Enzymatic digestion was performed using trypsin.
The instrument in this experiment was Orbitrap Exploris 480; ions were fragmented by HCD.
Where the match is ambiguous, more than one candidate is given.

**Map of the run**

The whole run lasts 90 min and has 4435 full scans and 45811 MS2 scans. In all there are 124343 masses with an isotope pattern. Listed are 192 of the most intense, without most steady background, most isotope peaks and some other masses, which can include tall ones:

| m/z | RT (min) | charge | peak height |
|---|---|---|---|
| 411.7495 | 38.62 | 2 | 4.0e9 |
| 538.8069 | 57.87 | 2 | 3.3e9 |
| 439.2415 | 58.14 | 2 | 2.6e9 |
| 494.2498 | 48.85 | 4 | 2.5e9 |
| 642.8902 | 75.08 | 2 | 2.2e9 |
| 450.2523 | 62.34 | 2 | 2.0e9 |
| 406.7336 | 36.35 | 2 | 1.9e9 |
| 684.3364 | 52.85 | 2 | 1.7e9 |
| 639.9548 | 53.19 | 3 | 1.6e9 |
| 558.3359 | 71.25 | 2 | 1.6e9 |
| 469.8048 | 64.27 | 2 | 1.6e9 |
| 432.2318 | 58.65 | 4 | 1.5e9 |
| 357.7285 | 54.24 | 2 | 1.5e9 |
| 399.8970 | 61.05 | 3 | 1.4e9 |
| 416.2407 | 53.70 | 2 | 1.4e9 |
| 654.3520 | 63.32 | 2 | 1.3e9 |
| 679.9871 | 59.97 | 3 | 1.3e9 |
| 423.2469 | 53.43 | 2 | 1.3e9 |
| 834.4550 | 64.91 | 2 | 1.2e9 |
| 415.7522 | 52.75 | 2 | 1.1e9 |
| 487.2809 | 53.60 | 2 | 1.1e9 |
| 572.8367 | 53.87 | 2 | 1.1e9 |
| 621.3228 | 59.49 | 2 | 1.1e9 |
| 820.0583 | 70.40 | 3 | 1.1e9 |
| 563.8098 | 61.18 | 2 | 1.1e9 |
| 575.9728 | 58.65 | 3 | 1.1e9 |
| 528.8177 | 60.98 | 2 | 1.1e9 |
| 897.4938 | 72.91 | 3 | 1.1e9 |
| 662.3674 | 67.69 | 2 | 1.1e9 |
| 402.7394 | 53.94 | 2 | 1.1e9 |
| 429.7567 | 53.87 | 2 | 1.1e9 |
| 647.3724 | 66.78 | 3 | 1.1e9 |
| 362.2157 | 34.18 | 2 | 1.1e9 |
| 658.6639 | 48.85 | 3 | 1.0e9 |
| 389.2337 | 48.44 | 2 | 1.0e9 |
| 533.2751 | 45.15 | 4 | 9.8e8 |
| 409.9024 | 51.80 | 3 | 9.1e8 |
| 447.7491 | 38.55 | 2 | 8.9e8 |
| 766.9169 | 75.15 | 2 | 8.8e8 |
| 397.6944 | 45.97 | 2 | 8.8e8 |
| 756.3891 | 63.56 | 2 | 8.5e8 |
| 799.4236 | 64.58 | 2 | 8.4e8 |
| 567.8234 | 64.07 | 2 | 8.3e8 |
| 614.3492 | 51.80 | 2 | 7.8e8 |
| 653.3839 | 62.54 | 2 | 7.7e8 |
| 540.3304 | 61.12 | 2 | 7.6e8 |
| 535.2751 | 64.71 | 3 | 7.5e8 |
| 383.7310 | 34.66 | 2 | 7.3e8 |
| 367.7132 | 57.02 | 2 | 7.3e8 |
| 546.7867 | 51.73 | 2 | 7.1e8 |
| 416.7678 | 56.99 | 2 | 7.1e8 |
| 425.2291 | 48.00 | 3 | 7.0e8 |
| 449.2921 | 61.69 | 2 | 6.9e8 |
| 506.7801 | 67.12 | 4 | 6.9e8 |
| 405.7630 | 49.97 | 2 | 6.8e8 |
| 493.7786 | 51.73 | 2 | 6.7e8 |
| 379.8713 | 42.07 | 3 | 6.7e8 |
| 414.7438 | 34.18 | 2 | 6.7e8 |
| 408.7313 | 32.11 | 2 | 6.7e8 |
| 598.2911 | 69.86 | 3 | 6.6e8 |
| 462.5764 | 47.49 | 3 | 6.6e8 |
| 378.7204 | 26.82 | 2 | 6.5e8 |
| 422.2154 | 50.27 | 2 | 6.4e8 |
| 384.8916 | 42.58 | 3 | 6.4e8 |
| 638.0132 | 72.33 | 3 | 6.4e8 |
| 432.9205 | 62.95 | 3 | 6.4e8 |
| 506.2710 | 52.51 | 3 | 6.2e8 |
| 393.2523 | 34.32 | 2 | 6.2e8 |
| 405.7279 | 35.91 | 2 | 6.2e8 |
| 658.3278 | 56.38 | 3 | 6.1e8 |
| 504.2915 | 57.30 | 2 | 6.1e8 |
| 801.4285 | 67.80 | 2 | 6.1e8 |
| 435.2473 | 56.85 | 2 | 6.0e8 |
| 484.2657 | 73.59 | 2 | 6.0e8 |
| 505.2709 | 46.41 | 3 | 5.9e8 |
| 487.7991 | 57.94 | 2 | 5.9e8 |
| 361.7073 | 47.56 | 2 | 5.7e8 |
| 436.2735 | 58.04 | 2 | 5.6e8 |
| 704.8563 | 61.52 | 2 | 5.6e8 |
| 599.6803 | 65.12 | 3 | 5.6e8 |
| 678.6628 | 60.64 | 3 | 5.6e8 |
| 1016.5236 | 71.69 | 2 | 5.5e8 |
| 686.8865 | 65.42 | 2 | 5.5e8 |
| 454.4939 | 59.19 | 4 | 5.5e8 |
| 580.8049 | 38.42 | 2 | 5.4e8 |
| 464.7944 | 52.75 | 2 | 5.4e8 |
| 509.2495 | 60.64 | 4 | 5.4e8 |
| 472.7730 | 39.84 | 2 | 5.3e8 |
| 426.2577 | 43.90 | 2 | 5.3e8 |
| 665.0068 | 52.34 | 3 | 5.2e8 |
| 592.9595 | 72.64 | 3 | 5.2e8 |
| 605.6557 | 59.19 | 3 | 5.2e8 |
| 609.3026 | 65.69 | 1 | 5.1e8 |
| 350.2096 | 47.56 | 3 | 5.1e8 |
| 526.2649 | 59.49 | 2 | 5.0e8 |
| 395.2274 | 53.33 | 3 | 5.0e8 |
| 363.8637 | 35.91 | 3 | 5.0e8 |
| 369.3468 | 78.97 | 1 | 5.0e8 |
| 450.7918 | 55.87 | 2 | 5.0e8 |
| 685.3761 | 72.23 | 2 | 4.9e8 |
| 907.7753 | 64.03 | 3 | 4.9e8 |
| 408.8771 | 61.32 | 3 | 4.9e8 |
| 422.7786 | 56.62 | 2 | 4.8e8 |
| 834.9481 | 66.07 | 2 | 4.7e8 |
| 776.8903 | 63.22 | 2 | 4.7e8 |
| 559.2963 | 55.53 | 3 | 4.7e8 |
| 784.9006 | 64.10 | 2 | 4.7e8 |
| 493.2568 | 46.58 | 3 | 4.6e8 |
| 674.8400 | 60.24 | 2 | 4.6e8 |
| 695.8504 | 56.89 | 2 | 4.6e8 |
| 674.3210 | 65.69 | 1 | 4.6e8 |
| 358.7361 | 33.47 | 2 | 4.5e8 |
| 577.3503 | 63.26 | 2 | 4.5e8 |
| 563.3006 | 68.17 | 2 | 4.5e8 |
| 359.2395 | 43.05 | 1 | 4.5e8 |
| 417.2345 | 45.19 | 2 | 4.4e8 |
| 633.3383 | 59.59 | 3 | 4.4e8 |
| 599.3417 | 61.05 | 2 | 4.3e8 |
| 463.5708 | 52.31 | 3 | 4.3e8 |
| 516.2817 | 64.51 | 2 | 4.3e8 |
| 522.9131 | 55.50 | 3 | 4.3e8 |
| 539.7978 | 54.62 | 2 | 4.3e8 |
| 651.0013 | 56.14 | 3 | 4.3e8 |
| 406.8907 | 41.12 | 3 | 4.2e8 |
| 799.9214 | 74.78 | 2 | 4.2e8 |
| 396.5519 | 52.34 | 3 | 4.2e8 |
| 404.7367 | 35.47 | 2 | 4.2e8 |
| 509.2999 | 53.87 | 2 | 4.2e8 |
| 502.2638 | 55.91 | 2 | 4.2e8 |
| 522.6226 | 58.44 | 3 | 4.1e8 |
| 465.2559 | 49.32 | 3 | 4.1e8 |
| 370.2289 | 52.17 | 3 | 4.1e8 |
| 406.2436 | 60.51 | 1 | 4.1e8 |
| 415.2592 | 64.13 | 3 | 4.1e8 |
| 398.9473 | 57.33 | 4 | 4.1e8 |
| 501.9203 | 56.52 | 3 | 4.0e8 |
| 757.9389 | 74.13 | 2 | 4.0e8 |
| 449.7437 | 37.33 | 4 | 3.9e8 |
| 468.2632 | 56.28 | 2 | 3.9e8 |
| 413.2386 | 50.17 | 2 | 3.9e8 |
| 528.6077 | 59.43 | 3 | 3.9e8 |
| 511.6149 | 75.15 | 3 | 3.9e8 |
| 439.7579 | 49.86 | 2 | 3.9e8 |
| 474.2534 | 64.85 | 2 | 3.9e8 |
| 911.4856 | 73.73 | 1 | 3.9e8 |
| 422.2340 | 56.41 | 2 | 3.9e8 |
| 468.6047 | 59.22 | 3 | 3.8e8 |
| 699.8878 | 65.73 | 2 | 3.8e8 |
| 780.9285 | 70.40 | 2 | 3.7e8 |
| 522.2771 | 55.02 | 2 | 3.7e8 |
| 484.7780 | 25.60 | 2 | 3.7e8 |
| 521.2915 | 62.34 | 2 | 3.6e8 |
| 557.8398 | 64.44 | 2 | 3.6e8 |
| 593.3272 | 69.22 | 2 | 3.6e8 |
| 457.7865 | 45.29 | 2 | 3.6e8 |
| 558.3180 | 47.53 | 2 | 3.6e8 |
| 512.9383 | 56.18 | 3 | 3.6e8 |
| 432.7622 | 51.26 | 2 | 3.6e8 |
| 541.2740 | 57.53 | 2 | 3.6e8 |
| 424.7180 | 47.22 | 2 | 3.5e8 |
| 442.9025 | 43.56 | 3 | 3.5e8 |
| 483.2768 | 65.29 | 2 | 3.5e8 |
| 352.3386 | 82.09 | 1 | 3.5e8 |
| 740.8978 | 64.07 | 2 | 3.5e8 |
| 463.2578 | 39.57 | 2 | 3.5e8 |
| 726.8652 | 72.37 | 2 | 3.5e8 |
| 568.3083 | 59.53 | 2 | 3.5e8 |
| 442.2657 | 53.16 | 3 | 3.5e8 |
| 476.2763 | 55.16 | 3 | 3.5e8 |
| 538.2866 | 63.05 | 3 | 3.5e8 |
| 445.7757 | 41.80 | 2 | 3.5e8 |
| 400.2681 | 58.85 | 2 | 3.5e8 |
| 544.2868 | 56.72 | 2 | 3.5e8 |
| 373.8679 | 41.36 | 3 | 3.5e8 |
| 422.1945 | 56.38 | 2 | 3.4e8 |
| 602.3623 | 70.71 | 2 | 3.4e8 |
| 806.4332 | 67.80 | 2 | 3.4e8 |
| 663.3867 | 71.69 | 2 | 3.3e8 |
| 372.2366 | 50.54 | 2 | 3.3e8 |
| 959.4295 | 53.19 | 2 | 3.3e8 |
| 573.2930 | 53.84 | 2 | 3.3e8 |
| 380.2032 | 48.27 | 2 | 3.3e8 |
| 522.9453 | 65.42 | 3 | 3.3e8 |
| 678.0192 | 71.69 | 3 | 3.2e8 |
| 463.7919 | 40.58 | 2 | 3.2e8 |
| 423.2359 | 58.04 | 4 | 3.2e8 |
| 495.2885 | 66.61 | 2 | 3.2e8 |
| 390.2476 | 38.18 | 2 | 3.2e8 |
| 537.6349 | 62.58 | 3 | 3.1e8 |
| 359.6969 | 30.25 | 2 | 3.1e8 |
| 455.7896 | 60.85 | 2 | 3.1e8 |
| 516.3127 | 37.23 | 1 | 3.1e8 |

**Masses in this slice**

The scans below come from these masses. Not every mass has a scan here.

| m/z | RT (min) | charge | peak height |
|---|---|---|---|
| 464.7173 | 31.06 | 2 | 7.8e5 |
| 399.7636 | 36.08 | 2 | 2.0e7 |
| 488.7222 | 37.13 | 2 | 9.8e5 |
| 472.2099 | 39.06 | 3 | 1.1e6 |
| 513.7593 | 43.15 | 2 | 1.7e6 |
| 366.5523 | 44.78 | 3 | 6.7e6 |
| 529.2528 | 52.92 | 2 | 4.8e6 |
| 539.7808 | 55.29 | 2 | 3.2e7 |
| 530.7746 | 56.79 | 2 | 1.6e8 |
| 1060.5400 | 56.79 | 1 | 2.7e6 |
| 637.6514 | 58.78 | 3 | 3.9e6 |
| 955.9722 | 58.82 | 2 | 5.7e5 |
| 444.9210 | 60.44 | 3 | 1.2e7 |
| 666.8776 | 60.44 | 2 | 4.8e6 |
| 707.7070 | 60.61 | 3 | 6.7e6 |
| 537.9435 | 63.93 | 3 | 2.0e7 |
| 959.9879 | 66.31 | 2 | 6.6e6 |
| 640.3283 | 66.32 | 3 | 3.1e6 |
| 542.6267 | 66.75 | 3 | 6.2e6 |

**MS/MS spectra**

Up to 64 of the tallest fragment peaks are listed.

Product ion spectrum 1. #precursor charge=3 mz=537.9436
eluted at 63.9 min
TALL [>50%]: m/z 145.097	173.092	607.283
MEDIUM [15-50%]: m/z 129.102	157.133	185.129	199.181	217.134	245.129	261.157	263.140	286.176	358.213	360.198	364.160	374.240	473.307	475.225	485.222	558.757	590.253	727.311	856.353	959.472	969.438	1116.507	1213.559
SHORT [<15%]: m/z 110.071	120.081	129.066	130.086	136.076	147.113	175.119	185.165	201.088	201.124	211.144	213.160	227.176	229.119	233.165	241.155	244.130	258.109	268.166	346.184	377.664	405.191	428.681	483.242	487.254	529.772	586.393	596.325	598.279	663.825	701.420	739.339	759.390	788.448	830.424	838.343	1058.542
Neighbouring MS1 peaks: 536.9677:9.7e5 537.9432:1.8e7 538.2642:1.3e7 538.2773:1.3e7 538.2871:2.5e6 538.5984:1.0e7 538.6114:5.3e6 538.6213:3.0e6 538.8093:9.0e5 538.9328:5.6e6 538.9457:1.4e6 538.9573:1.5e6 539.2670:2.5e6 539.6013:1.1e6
Call: no peptide assigned
Seems to contain ions of: IAAEGIVEAYIHGGGR, 3+, precursor 538.29. Ions: 175.119 is y1+ | 185.129 is b2+ | 346.184 is y4+ | 483.242 is y5+ | 596.325 is y6+ | 759.390 is y7+ | 830.424 is y8+ | 959.472 is y9+ | 1058.542 is y10+

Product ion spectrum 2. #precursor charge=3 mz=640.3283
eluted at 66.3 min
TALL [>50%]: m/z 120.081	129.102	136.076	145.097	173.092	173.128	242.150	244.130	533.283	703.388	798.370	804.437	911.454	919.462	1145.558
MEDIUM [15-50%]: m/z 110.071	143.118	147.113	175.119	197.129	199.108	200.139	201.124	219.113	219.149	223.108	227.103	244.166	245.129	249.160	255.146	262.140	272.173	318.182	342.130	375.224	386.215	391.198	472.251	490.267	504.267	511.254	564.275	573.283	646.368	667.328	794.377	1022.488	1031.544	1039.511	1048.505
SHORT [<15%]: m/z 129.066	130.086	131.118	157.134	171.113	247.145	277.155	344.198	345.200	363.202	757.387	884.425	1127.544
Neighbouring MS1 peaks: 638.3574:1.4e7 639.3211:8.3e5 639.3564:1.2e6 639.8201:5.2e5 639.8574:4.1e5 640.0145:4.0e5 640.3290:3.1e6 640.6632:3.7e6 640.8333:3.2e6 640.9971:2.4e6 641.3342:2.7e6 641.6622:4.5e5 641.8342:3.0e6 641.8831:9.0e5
Call: TAAFVVANPEDTGIFNPR [very high]
Fragment annotation: 175.119 is y1+ | 272.173 is y2+ | 386.215 is y3+ | 533.283 is y4+ | 646.368 is y5+ | 703.388 is y6+ | 804.437 is y7+ | 919.462 is y8+ | 1048.505 is y9+ | 1145.558 is y10+ | 573.283 is y10++ | 173.092 is b2+ | 244.130 is b3+ | 391.198 is b4+ | 490.267 is b5+ | 255.146 is y2-NH3+ | 1127.544 is y10-H2O+ | 564.275 is y10-H2O++ | 472.251 is b5-H2O+ | 757.387 is b8-NH3+ | 145.097 is a2+ | 363.202 is a4+ | 143.118 is int(VA-CO) | 171.113 is int(VA) | 199.108 is int(PE-CO) | 219.113 is int(AF) | 219.149 is int(FV-CO) | 227.103 is int(PE) | 247.145 is int(FV) | 318.182 is int(AFV) | 342.130 is int(PED) | 120.081 is F immonium

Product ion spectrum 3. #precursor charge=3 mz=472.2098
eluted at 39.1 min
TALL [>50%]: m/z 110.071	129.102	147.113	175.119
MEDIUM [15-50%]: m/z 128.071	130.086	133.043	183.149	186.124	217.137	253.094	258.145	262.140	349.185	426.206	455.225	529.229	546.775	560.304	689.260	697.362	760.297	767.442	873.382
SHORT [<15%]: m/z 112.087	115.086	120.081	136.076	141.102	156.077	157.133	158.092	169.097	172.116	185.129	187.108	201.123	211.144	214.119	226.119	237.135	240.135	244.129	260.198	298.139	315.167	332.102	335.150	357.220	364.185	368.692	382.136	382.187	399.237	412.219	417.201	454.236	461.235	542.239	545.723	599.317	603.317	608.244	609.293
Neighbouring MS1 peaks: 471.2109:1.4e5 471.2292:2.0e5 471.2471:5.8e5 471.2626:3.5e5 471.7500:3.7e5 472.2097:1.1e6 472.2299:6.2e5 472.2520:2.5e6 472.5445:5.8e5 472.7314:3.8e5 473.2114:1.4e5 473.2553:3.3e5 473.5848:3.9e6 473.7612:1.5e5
Call: PLNGC[+57.0215]IAC[+57.0215]GHC[+57.0215]R [very high]
Fragment annotation: 175.119 is y1+ | 335.150 is y2+ | 529.229 is y4+ | 689.260 is y5+ | 760.297 is y6+ | 873.382 is y7+ | 545.723 is y9++ | 211.144 is b2+ | 542.239 is b5+ | 158.092 is y1-NH3+ | 183.149 is a2+ | 332.102 is int(NGC[+57.0215]) | 110.071 is H immonium | 112.087 is R-NH3 immonium | 133.043 is C(cam) immonium

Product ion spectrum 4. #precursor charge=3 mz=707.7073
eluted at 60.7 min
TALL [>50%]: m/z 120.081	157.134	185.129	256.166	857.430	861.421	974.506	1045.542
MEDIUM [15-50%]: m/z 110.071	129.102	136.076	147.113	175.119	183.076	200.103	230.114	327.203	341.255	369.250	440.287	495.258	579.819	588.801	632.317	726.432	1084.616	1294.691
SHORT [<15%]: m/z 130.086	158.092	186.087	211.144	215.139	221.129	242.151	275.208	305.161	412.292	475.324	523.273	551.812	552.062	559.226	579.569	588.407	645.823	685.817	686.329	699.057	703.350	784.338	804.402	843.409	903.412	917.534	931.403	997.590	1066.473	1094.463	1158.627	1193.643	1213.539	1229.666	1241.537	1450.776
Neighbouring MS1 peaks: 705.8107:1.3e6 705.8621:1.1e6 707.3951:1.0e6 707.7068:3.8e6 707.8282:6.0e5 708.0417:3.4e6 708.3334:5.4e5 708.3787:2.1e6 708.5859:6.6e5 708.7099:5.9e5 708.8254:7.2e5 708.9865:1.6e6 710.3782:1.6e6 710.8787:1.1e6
Call: AQTQLEGVTFEDDVLTVKK [very high]
Fragment annotation: 147.113 is y1+ | 275.208 is y2+ | 475.324 is y4+ | 588.407 is y5+ | 917.534 is y8+ | 1193.643 is y10+ | 1294.691 is y11+ | 1450.776 is y13+ | 200.103 is b2+ | 129.102 is y1-H2O+ | 130.086 is y1-NH3+ | 183.076 is b2-NH3+ | 120.081 is F immonium

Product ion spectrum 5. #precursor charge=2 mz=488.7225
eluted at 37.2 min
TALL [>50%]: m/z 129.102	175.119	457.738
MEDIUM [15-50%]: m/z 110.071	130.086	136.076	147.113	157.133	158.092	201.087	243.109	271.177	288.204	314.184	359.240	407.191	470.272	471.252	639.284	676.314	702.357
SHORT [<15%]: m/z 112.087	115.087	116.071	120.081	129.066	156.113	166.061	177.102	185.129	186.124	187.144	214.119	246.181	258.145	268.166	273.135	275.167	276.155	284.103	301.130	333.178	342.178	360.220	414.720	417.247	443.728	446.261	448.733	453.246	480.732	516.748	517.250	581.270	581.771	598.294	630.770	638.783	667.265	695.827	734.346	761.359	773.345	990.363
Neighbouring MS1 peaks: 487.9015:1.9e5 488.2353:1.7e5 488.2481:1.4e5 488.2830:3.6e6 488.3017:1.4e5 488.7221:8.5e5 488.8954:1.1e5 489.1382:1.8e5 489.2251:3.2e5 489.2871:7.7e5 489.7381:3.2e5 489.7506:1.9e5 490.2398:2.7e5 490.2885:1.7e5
Call: YHDDLGEK [very high]
Fragment annotation: 147.113 is y1+ | 276.155 is y2+ | 333.178 is y3+ | 446.261 is y4+ | 676.314 is y6+ | 407.191 is y7++ | 301.130 is b2+ | 129.102 is y1-H2O+ | 130.086 is y1-NH3+ | 258.145 is y2-H2O+ | 273.135 is a2+ | 110.071 is H immonium | 136.076 is Y immonium

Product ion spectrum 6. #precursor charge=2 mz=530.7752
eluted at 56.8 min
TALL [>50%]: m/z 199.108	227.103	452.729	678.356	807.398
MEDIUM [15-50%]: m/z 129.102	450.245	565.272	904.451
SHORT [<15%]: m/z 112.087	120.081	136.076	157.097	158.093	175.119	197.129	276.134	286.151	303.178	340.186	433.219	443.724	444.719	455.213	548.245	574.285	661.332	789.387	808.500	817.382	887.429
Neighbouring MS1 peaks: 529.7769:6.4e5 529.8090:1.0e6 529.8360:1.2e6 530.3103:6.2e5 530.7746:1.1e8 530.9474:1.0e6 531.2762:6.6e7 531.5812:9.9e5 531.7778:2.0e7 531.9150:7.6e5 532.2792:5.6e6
Call: GVPELDFQR [very high]
Fragment annotation: 175.119 is y1+ | 303.178 is y2+ | 450.245 is y3+ | 565.272 is y4+ | 678.356 is y5+ | 807.398 is y6+ | 904.451 is y7+ | 452.729 is y7++ | 157.097 is b2+ | 158.093 is y1-NH3+ | 286.151 is y2-NH3+ | 433.219 is y3-NH3+ | 548.245 is y4-NH3+ | 661.332 is y5-NH3+ | 789.387 is y6-H2O+ | 887.429 is y7-NH3+ | 443.724 is y7-H2O++ | 129.102 is a2+ | 197.129 is int(VP) | 199.108 is int(PE-CO) | 227.103 is int(PE) | 276.134 is int(FQ) | 340.186 is int(PEL) | 455.213 is int(PELD) | 112.087 is R-NH3 immonium | 120.081 is F immonium

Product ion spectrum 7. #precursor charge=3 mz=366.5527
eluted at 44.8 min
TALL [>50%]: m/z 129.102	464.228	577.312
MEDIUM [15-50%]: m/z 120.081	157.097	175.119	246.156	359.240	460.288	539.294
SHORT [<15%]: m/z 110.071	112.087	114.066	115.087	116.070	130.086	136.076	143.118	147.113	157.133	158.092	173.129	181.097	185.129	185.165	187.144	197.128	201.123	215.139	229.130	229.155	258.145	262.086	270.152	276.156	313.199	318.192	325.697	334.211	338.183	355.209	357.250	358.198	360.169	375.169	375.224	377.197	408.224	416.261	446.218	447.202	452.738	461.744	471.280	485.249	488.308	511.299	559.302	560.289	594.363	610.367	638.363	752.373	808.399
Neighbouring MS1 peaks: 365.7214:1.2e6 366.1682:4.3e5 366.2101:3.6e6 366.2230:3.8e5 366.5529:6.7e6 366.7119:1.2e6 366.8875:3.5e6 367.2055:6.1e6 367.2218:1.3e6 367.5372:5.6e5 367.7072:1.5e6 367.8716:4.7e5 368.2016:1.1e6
Call: GVRPEVTLAR [very high]
Fragment annotation: 175.119 is y1+ | 246.156 is y2+ | 359.240 is y3+ | 460.288 is y4+ | 471.280 is y8++ | 157.097 is b2+ | 313.199 is b3+ | 539.294 is b5+ | 270.152 is b5++ | 638.363 is b6+ | 158.092 is y1-NH3+ | 229.130 is y2-NH3+ | 129.102 is a2+ | 511.299 is a5+ | 610.367 is a6+ | 157.133 is int(LA-CO) | 173.129 is int(VT-CO) | 185.129 is int(LA) | 187.144 is int(TL-CO) | 197.128 is int(TL-H2O) | 201.123 is int(VT) | 215.139 is int(TL) | 112.087 is R-NH3 immonium

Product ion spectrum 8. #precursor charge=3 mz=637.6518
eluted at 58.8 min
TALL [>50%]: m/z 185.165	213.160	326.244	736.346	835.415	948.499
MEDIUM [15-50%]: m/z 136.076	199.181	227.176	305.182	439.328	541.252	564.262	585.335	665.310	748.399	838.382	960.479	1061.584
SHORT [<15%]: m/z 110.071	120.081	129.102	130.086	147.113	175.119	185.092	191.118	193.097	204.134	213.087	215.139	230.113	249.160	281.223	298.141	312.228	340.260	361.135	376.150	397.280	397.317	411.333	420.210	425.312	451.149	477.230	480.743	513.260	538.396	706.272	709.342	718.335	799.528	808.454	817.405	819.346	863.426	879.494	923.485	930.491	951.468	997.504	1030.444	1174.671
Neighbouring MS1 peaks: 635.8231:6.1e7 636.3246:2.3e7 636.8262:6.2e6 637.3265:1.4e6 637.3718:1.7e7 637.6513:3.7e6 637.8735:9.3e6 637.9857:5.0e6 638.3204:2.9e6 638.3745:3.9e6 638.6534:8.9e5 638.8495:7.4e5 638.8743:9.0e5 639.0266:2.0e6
Call: HFQGAPAELPDYPELAR [very high]
Fragment annotation: 175.119 is y1+ | 585.335 is y5+ | 748.399 is y6+ | 863.426 is y7+ | 960.479 is y8+ | 480.743 is y8++ | 541.252 is b5+ | 709.342 is b7+ | 838.382 is b8+ | 951.468 is b9+ | 513.260 is a5+ | 110.071 is H immonium | 120.081 is F immonium | 136.076 is Y immonium

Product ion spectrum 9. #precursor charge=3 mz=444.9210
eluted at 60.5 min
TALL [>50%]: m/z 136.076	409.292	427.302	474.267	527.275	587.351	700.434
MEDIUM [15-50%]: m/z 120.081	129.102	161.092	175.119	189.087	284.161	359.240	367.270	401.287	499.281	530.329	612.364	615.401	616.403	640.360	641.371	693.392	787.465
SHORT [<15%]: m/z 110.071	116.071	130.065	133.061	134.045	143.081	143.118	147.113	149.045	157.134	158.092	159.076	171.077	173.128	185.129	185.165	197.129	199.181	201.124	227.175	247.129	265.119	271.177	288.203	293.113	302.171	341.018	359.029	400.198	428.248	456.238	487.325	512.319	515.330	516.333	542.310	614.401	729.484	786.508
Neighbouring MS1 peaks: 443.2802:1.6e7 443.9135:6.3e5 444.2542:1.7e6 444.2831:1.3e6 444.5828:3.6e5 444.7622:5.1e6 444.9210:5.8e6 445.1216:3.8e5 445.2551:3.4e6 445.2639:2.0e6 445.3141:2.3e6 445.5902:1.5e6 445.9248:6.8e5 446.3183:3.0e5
Call: RPMAAIYEIIR [very high]
Fragment annotation: 175.119 is y1+ | 288.203 is y2+ | 401.287 is y3+ | 530.329 is y4+ | 693.392 is y5+ | 456.238 is b4+ | 527.275 is b5+ | 640.360 is b6+ | 158.092 is y1-NH3+ | 271.177 is y2-NH3+ | 512.319 is y4-H2O+ | 499.281 is a5+ | 612.364 is a6+ | 136.076 is Y immonium

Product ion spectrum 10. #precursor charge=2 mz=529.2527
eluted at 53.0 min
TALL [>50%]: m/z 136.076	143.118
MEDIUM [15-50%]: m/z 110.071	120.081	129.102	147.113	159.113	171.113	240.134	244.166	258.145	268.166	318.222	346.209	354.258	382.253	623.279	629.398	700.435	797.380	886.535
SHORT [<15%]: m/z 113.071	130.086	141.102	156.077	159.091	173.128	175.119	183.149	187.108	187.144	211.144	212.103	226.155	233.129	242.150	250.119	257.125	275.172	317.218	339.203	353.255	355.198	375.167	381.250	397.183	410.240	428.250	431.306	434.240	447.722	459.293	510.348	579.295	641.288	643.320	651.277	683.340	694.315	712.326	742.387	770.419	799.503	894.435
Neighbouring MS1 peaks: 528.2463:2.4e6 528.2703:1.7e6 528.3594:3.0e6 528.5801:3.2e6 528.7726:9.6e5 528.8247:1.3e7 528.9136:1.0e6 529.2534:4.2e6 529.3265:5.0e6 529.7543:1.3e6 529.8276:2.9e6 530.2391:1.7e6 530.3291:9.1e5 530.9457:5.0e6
Call: YPNYFEPK [very high]
Fragment annotation: 147.113 is y1+ | 244.166 is y2+ | 683.340 is y5+ | 797.380 is y6+ | 894.435 is y7+ | 447.722 is y7++ | 375.167 is b3+ | 129.102 is y1-H2O+ | 130.086 is y1-NH3+ | 226.155 is y2-H2O+ | 355.198 is y3-H2O+ | 233.129 is a2+ | 651.277 is int(PNYFE) | 120.081 is F immonium | 136.076 is Y immonium
Probably mixed in: AVSVAVAIAQK, 2+, precursor 528.82. Ions: 171.113 is b2+ | 258.145 is b3+ | 275.172 is y2+ | 346.209 is y3+ | 428.250 is b5+ | 459.293 is y4+ | 629.398 is y6+ | 700.435 is y7+ | 799.503 is y8+ | 886.535 is y9+

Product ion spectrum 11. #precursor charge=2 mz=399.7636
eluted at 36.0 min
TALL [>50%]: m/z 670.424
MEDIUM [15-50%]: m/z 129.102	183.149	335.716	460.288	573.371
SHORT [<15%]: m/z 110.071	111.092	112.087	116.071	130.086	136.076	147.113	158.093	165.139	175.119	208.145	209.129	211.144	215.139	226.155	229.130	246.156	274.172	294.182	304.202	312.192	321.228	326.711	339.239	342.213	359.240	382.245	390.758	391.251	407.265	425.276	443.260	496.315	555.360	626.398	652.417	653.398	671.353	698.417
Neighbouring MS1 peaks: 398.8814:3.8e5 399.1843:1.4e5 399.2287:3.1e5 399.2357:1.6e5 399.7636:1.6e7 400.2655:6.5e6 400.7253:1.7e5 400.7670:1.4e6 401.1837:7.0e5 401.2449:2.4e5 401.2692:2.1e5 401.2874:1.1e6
Call: KPITIAR [very high]
Fragment annotation: 175.119 is y1+ | 246.156 is y2+ | 359.240 is y3+ | 460.288 is y4+ | 573.371 is y5+ | 670.424 is y6+ | 335.716 is y6++ | 226.155 is b2+ | 339.239 is b3+ | 158.093 is y1-NH3+ | 229.130 is y2-NH3+ | 342.213 is y3-NH3+ | 443.260 is y4-NH3+ | 555.360 is y5-H2O+ | 652.417 is y6-H2O+ | 653.398 is y6-NH3+ | 326.711 is y6-H2O++ | 208.145 is b2-H2O+ | 209.129 is b2-NH3+ | 321.228 is b3-H2O+ | 390.758 is precursor-H2O++ | 391.251 is precursor-NH3++ | 183.149 is int(PI-CO) | 211.144 is int(PI) | 215.139 is int(IT) | 294.182 is int(PIT-H2O) | 312.192 is int(PIT) | 425.276 is int(PITI) | 496.315 is int(PITIA) | 112.087 is R-NH3 immonium

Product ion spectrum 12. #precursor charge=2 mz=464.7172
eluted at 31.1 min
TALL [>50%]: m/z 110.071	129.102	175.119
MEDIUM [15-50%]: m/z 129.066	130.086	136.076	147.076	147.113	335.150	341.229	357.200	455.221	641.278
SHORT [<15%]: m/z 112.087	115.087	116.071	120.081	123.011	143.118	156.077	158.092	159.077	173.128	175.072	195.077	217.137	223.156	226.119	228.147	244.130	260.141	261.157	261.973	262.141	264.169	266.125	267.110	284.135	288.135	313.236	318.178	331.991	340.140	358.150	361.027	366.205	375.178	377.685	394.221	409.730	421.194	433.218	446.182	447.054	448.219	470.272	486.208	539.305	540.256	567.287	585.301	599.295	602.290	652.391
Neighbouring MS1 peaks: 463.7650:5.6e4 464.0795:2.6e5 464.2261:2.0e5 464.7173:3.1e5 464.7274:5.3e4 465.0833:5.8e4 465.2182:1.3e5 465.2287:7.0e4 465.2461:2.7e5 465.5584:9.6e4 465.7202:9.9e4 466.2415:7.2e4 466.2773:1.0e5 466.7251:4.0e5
Call: unknown

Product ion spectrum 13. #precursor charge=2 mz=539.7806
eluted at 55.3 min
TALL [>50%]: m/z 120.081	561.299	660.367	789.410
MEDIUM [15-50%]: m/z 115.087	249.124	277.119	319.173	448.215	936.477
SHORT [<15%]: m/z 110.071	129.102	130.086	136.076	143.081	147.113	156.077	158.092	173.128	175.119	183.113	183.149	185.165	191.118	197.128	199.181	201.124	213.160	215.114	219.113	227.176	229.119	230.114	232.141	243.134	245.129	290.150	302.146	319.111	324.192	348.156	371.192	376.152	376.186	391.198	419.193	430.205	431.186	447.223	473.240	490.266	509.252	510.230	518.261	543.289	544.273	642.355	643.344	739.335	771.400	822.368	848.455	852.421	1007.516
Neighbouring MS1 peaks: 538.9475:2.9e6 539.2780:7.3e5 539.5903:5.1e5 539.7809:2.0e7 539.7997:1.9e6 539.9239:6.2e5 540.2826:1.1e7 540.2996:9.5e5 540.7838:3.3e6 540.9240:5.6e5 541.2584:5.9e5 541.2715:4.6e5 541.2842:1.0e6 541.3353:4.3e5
Call: AAFEVLESGR [very high]
Fragment annotation: 175.119 is y1+ | 232.141 is y2+ | 319.173 is y3+ | 448.215 is y4+ | 561.299 is y5+ | 660.367 is y6+ | 789.410 is y7+ | 936.477 is y8+ | 1007.516 is y9+ | 143.081 is b2+ | 290.150 is b3+ | 419.193 is b4+ | 518.261 is b5+ | 158.092 is y1-NH3+ | 215.114 is y2-NH3+ | 302.146 is y3-NH3+ | 430.205 is y4-H2O+ | 431.186 is y4-NH3+ | 543.289 is y5-H2O+ | 544.273 is y5-NH3+ | 642.355 is y6-H2O+ | 643.344 is y6-NH3+ | 771.400 is y7-H2O+ | 115.087 is a2+ | 391.198 is a4+ | 490.266 is a5+ | 185.165 is int(VL-CO) | 191.118 is int(AF-CO) | 201.124 is int(EV-CO) | 213.160 is int(VL) | 219.113 is int(AF) | 229.119 is int(EV) | 243.134 is int(LE) | 249.124 is int(FE-CO) | 277.119 is int(FE) | 348.156 is int(AFE) | 376.186 is int(FEV) | 447.223 is int(AFEV) | 120.081 is F immonium

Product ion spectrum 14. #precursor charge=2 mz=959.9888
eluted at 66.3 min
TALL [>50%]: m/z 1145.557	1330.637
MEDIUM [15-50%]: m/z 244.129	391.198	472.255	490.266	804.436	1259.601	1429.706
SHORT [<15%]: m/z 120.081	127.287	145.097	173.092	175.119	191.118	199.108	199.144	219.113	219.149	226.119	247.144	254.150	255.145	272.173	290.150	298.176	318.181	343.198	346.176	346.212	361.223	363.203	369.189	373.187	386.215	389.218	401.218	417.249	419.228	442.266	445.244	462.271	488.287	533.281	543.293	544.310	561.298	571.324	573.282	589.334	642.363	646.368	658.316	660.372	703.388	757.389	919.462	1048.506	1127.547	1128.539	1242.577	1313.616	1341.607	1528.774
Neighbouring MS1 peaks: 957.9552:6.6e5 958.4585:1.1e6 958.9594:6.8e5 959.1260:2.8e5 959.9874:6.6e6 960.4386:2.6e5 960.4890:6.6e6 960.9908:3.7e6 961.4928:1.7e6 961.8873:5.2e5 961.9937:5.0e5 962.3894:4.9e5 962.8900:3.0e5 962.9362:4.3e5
The same neutral mass as scan 2, at another charge and at about the same time. Shared peaks include scan 2's y4+, y5+, y6+, y7+, y8+, y9+, y10+ and y10++.
Call: TAAFVVANPEDTGIFNPR [very high]
Fragment annotation: 175.119 is y1+ | 272.173 is y2+ | 386.215 is y3+ | 533.281 is y4+ | 646.368 is y5+ | 703.388 is y6+ | 804.436 is y7+ | 919.462 is y8+ | 1048.506 is y9+ | 1145.557 is y10+ | 573.282 is y10++ | 1259.601 is y11+ | 1330.637 is y12+ | 1429.706 is y13+ | 1528.774 is y14+ | 173.092 is b2+ | 244.129 is b3+ | 391.198 is b4+ | 490.266 is b5+ | 589.334 is b6+ | 660.372 is b7+ | 255.145 is y2-NH3+ | 369.189 is y3-NH3+ | 1127.547 is y10-H2O+ | 1128.539 is y10-NH3+ | 1242.577 is y11-NH3+ | 1313.616 is y12-NH3+ | 226.119 is b3-H2O+ | 373.187 is b4-H2O+ | 472.255 is b5-H2O+ | 571.324 is b6-H2O+ | 642.363 is b7-H2O+ | 757.389 is b8-NH3+ | 145.097 is a2+ | 363.203 is a4+ | 462.271 is a5+ | 191.118 is int(AF-CO) | 199.144 is int(VV) | 219.113 is int(AF) | 219.149 is int(FV-CO) | 247.144 is int(FV) | 290.150 is int(AAF) | 318.181 is int(AFV) | 346.212 is int(FVV) | 389.218 is int(AAFV) | 417.249 is int(AFVV) | 419.228 is int(TGIF) | 120.081 is F immonium

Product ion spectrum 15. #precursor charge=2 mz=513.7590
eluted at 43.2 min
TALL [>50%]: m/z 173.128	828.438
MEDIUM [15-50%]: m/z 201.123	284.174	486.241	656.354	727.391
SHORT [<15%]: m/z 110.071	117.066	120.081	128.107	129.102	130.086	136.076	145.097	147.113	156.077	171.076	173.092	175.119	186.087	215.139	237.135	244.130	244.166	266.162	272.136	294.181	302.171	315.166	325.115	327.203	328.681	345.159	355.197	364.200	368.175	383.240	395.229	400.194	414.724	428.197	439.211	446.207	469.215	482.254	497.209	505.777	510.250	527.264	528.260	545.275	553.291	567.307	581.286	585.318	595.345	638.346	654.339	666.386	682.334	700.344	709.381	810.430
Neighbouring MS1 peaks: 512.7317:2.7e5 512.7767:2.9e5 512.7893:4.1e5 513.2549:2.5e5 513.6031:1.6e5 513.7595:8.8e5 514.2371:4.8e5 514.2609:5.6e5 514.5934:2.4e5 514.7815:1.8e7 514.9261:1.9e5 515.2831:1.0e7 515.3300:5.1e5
Call: ESGSATVTFK [high]
Fragment annotation: 147.113 is y1+ | 294.181 is y2+ | 395.229 is y3+ | 595.345 is y5+ | 666.386 is y6+ | 810.430 is y8+ | 129.102 is y1-H2O+ | 130.086 is y1-NH3+ | 120.081 is F immonium

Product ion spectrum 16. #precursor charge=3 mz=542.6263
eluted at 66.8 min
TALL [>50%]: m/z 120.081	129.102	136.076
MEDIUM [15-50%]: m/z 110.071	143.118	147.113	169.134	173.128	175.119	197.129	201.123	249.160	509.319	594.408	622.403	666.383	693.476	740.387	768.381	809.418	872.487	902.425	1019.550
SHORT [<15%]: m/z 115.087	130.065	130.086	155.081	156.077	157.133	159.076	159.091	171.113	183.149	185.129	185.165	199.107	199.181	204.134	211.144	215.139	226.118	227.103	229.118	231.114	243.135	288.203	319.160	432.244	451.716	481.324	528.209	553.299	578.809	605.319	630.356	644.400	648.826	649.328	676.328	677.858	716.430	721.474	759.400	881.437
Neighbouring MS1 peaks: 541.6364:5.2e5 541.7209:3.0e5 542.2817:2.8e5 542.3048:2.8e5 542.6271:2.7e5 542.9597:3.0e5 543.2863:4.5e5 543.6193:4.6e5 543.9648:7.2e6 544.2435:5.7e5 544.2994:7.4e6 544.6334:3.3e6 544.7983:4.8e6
Call: TGIPTHFIELLNDR [very high]
Fragment annotation: 175.119 is y1+ | 630.356 is y5+ | 759.400 is y6+ | 872.487 is y7+ | 1019.550 is y8+ | 578.809 is y9++ | 677.858 is y11++ | 159.076 is b2+ | 110.071 is H immonium | 120.081 is F immonium

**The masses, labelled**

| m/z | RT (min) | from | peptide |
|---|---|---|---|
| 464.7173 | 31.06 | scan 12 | unknown |
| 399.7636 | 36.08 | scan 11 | KPITIAR |
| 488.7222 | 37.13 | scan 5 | YHDDLGEK |
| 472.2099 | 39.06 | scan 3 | PLNGC[+57.0215]IAC[+57.0215]GHC[+57.0215]R |
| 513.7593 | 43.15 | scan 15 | ESGSATVTFK |
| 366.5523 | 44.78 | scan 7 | GVRPEVTLAR |
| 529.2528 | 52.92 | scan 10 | YPNYFEPK |
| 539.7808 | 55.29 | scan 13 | AAFEVLESGR |
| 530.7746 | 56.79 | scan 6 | GVPELDFQR |
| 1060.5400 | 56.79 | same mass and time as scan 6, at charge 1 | GVPELDFQR |
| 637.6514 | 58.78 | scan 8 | HFQGAPAELPDYPELAR |
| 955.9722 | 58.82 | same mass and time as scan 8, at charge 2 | HFQGAPAELPDYPELAR |
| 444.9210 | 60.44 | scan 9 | RPMAAIYEIIR |
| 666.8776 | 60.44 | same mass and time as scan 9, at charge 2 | RPMAAIYEIIR |
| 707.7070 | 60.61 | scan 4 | AQTQLEGVTFEDDVLTVKK |
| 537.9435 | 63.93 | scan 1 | unknown |
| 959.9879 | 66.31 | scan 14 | TAAFVVANPEDTGIFNPR |
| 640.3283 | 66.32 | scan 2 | TAAFVVANPEDTGIFNPR |
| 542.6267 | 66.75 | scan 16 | TGIPTHFIELLNDR |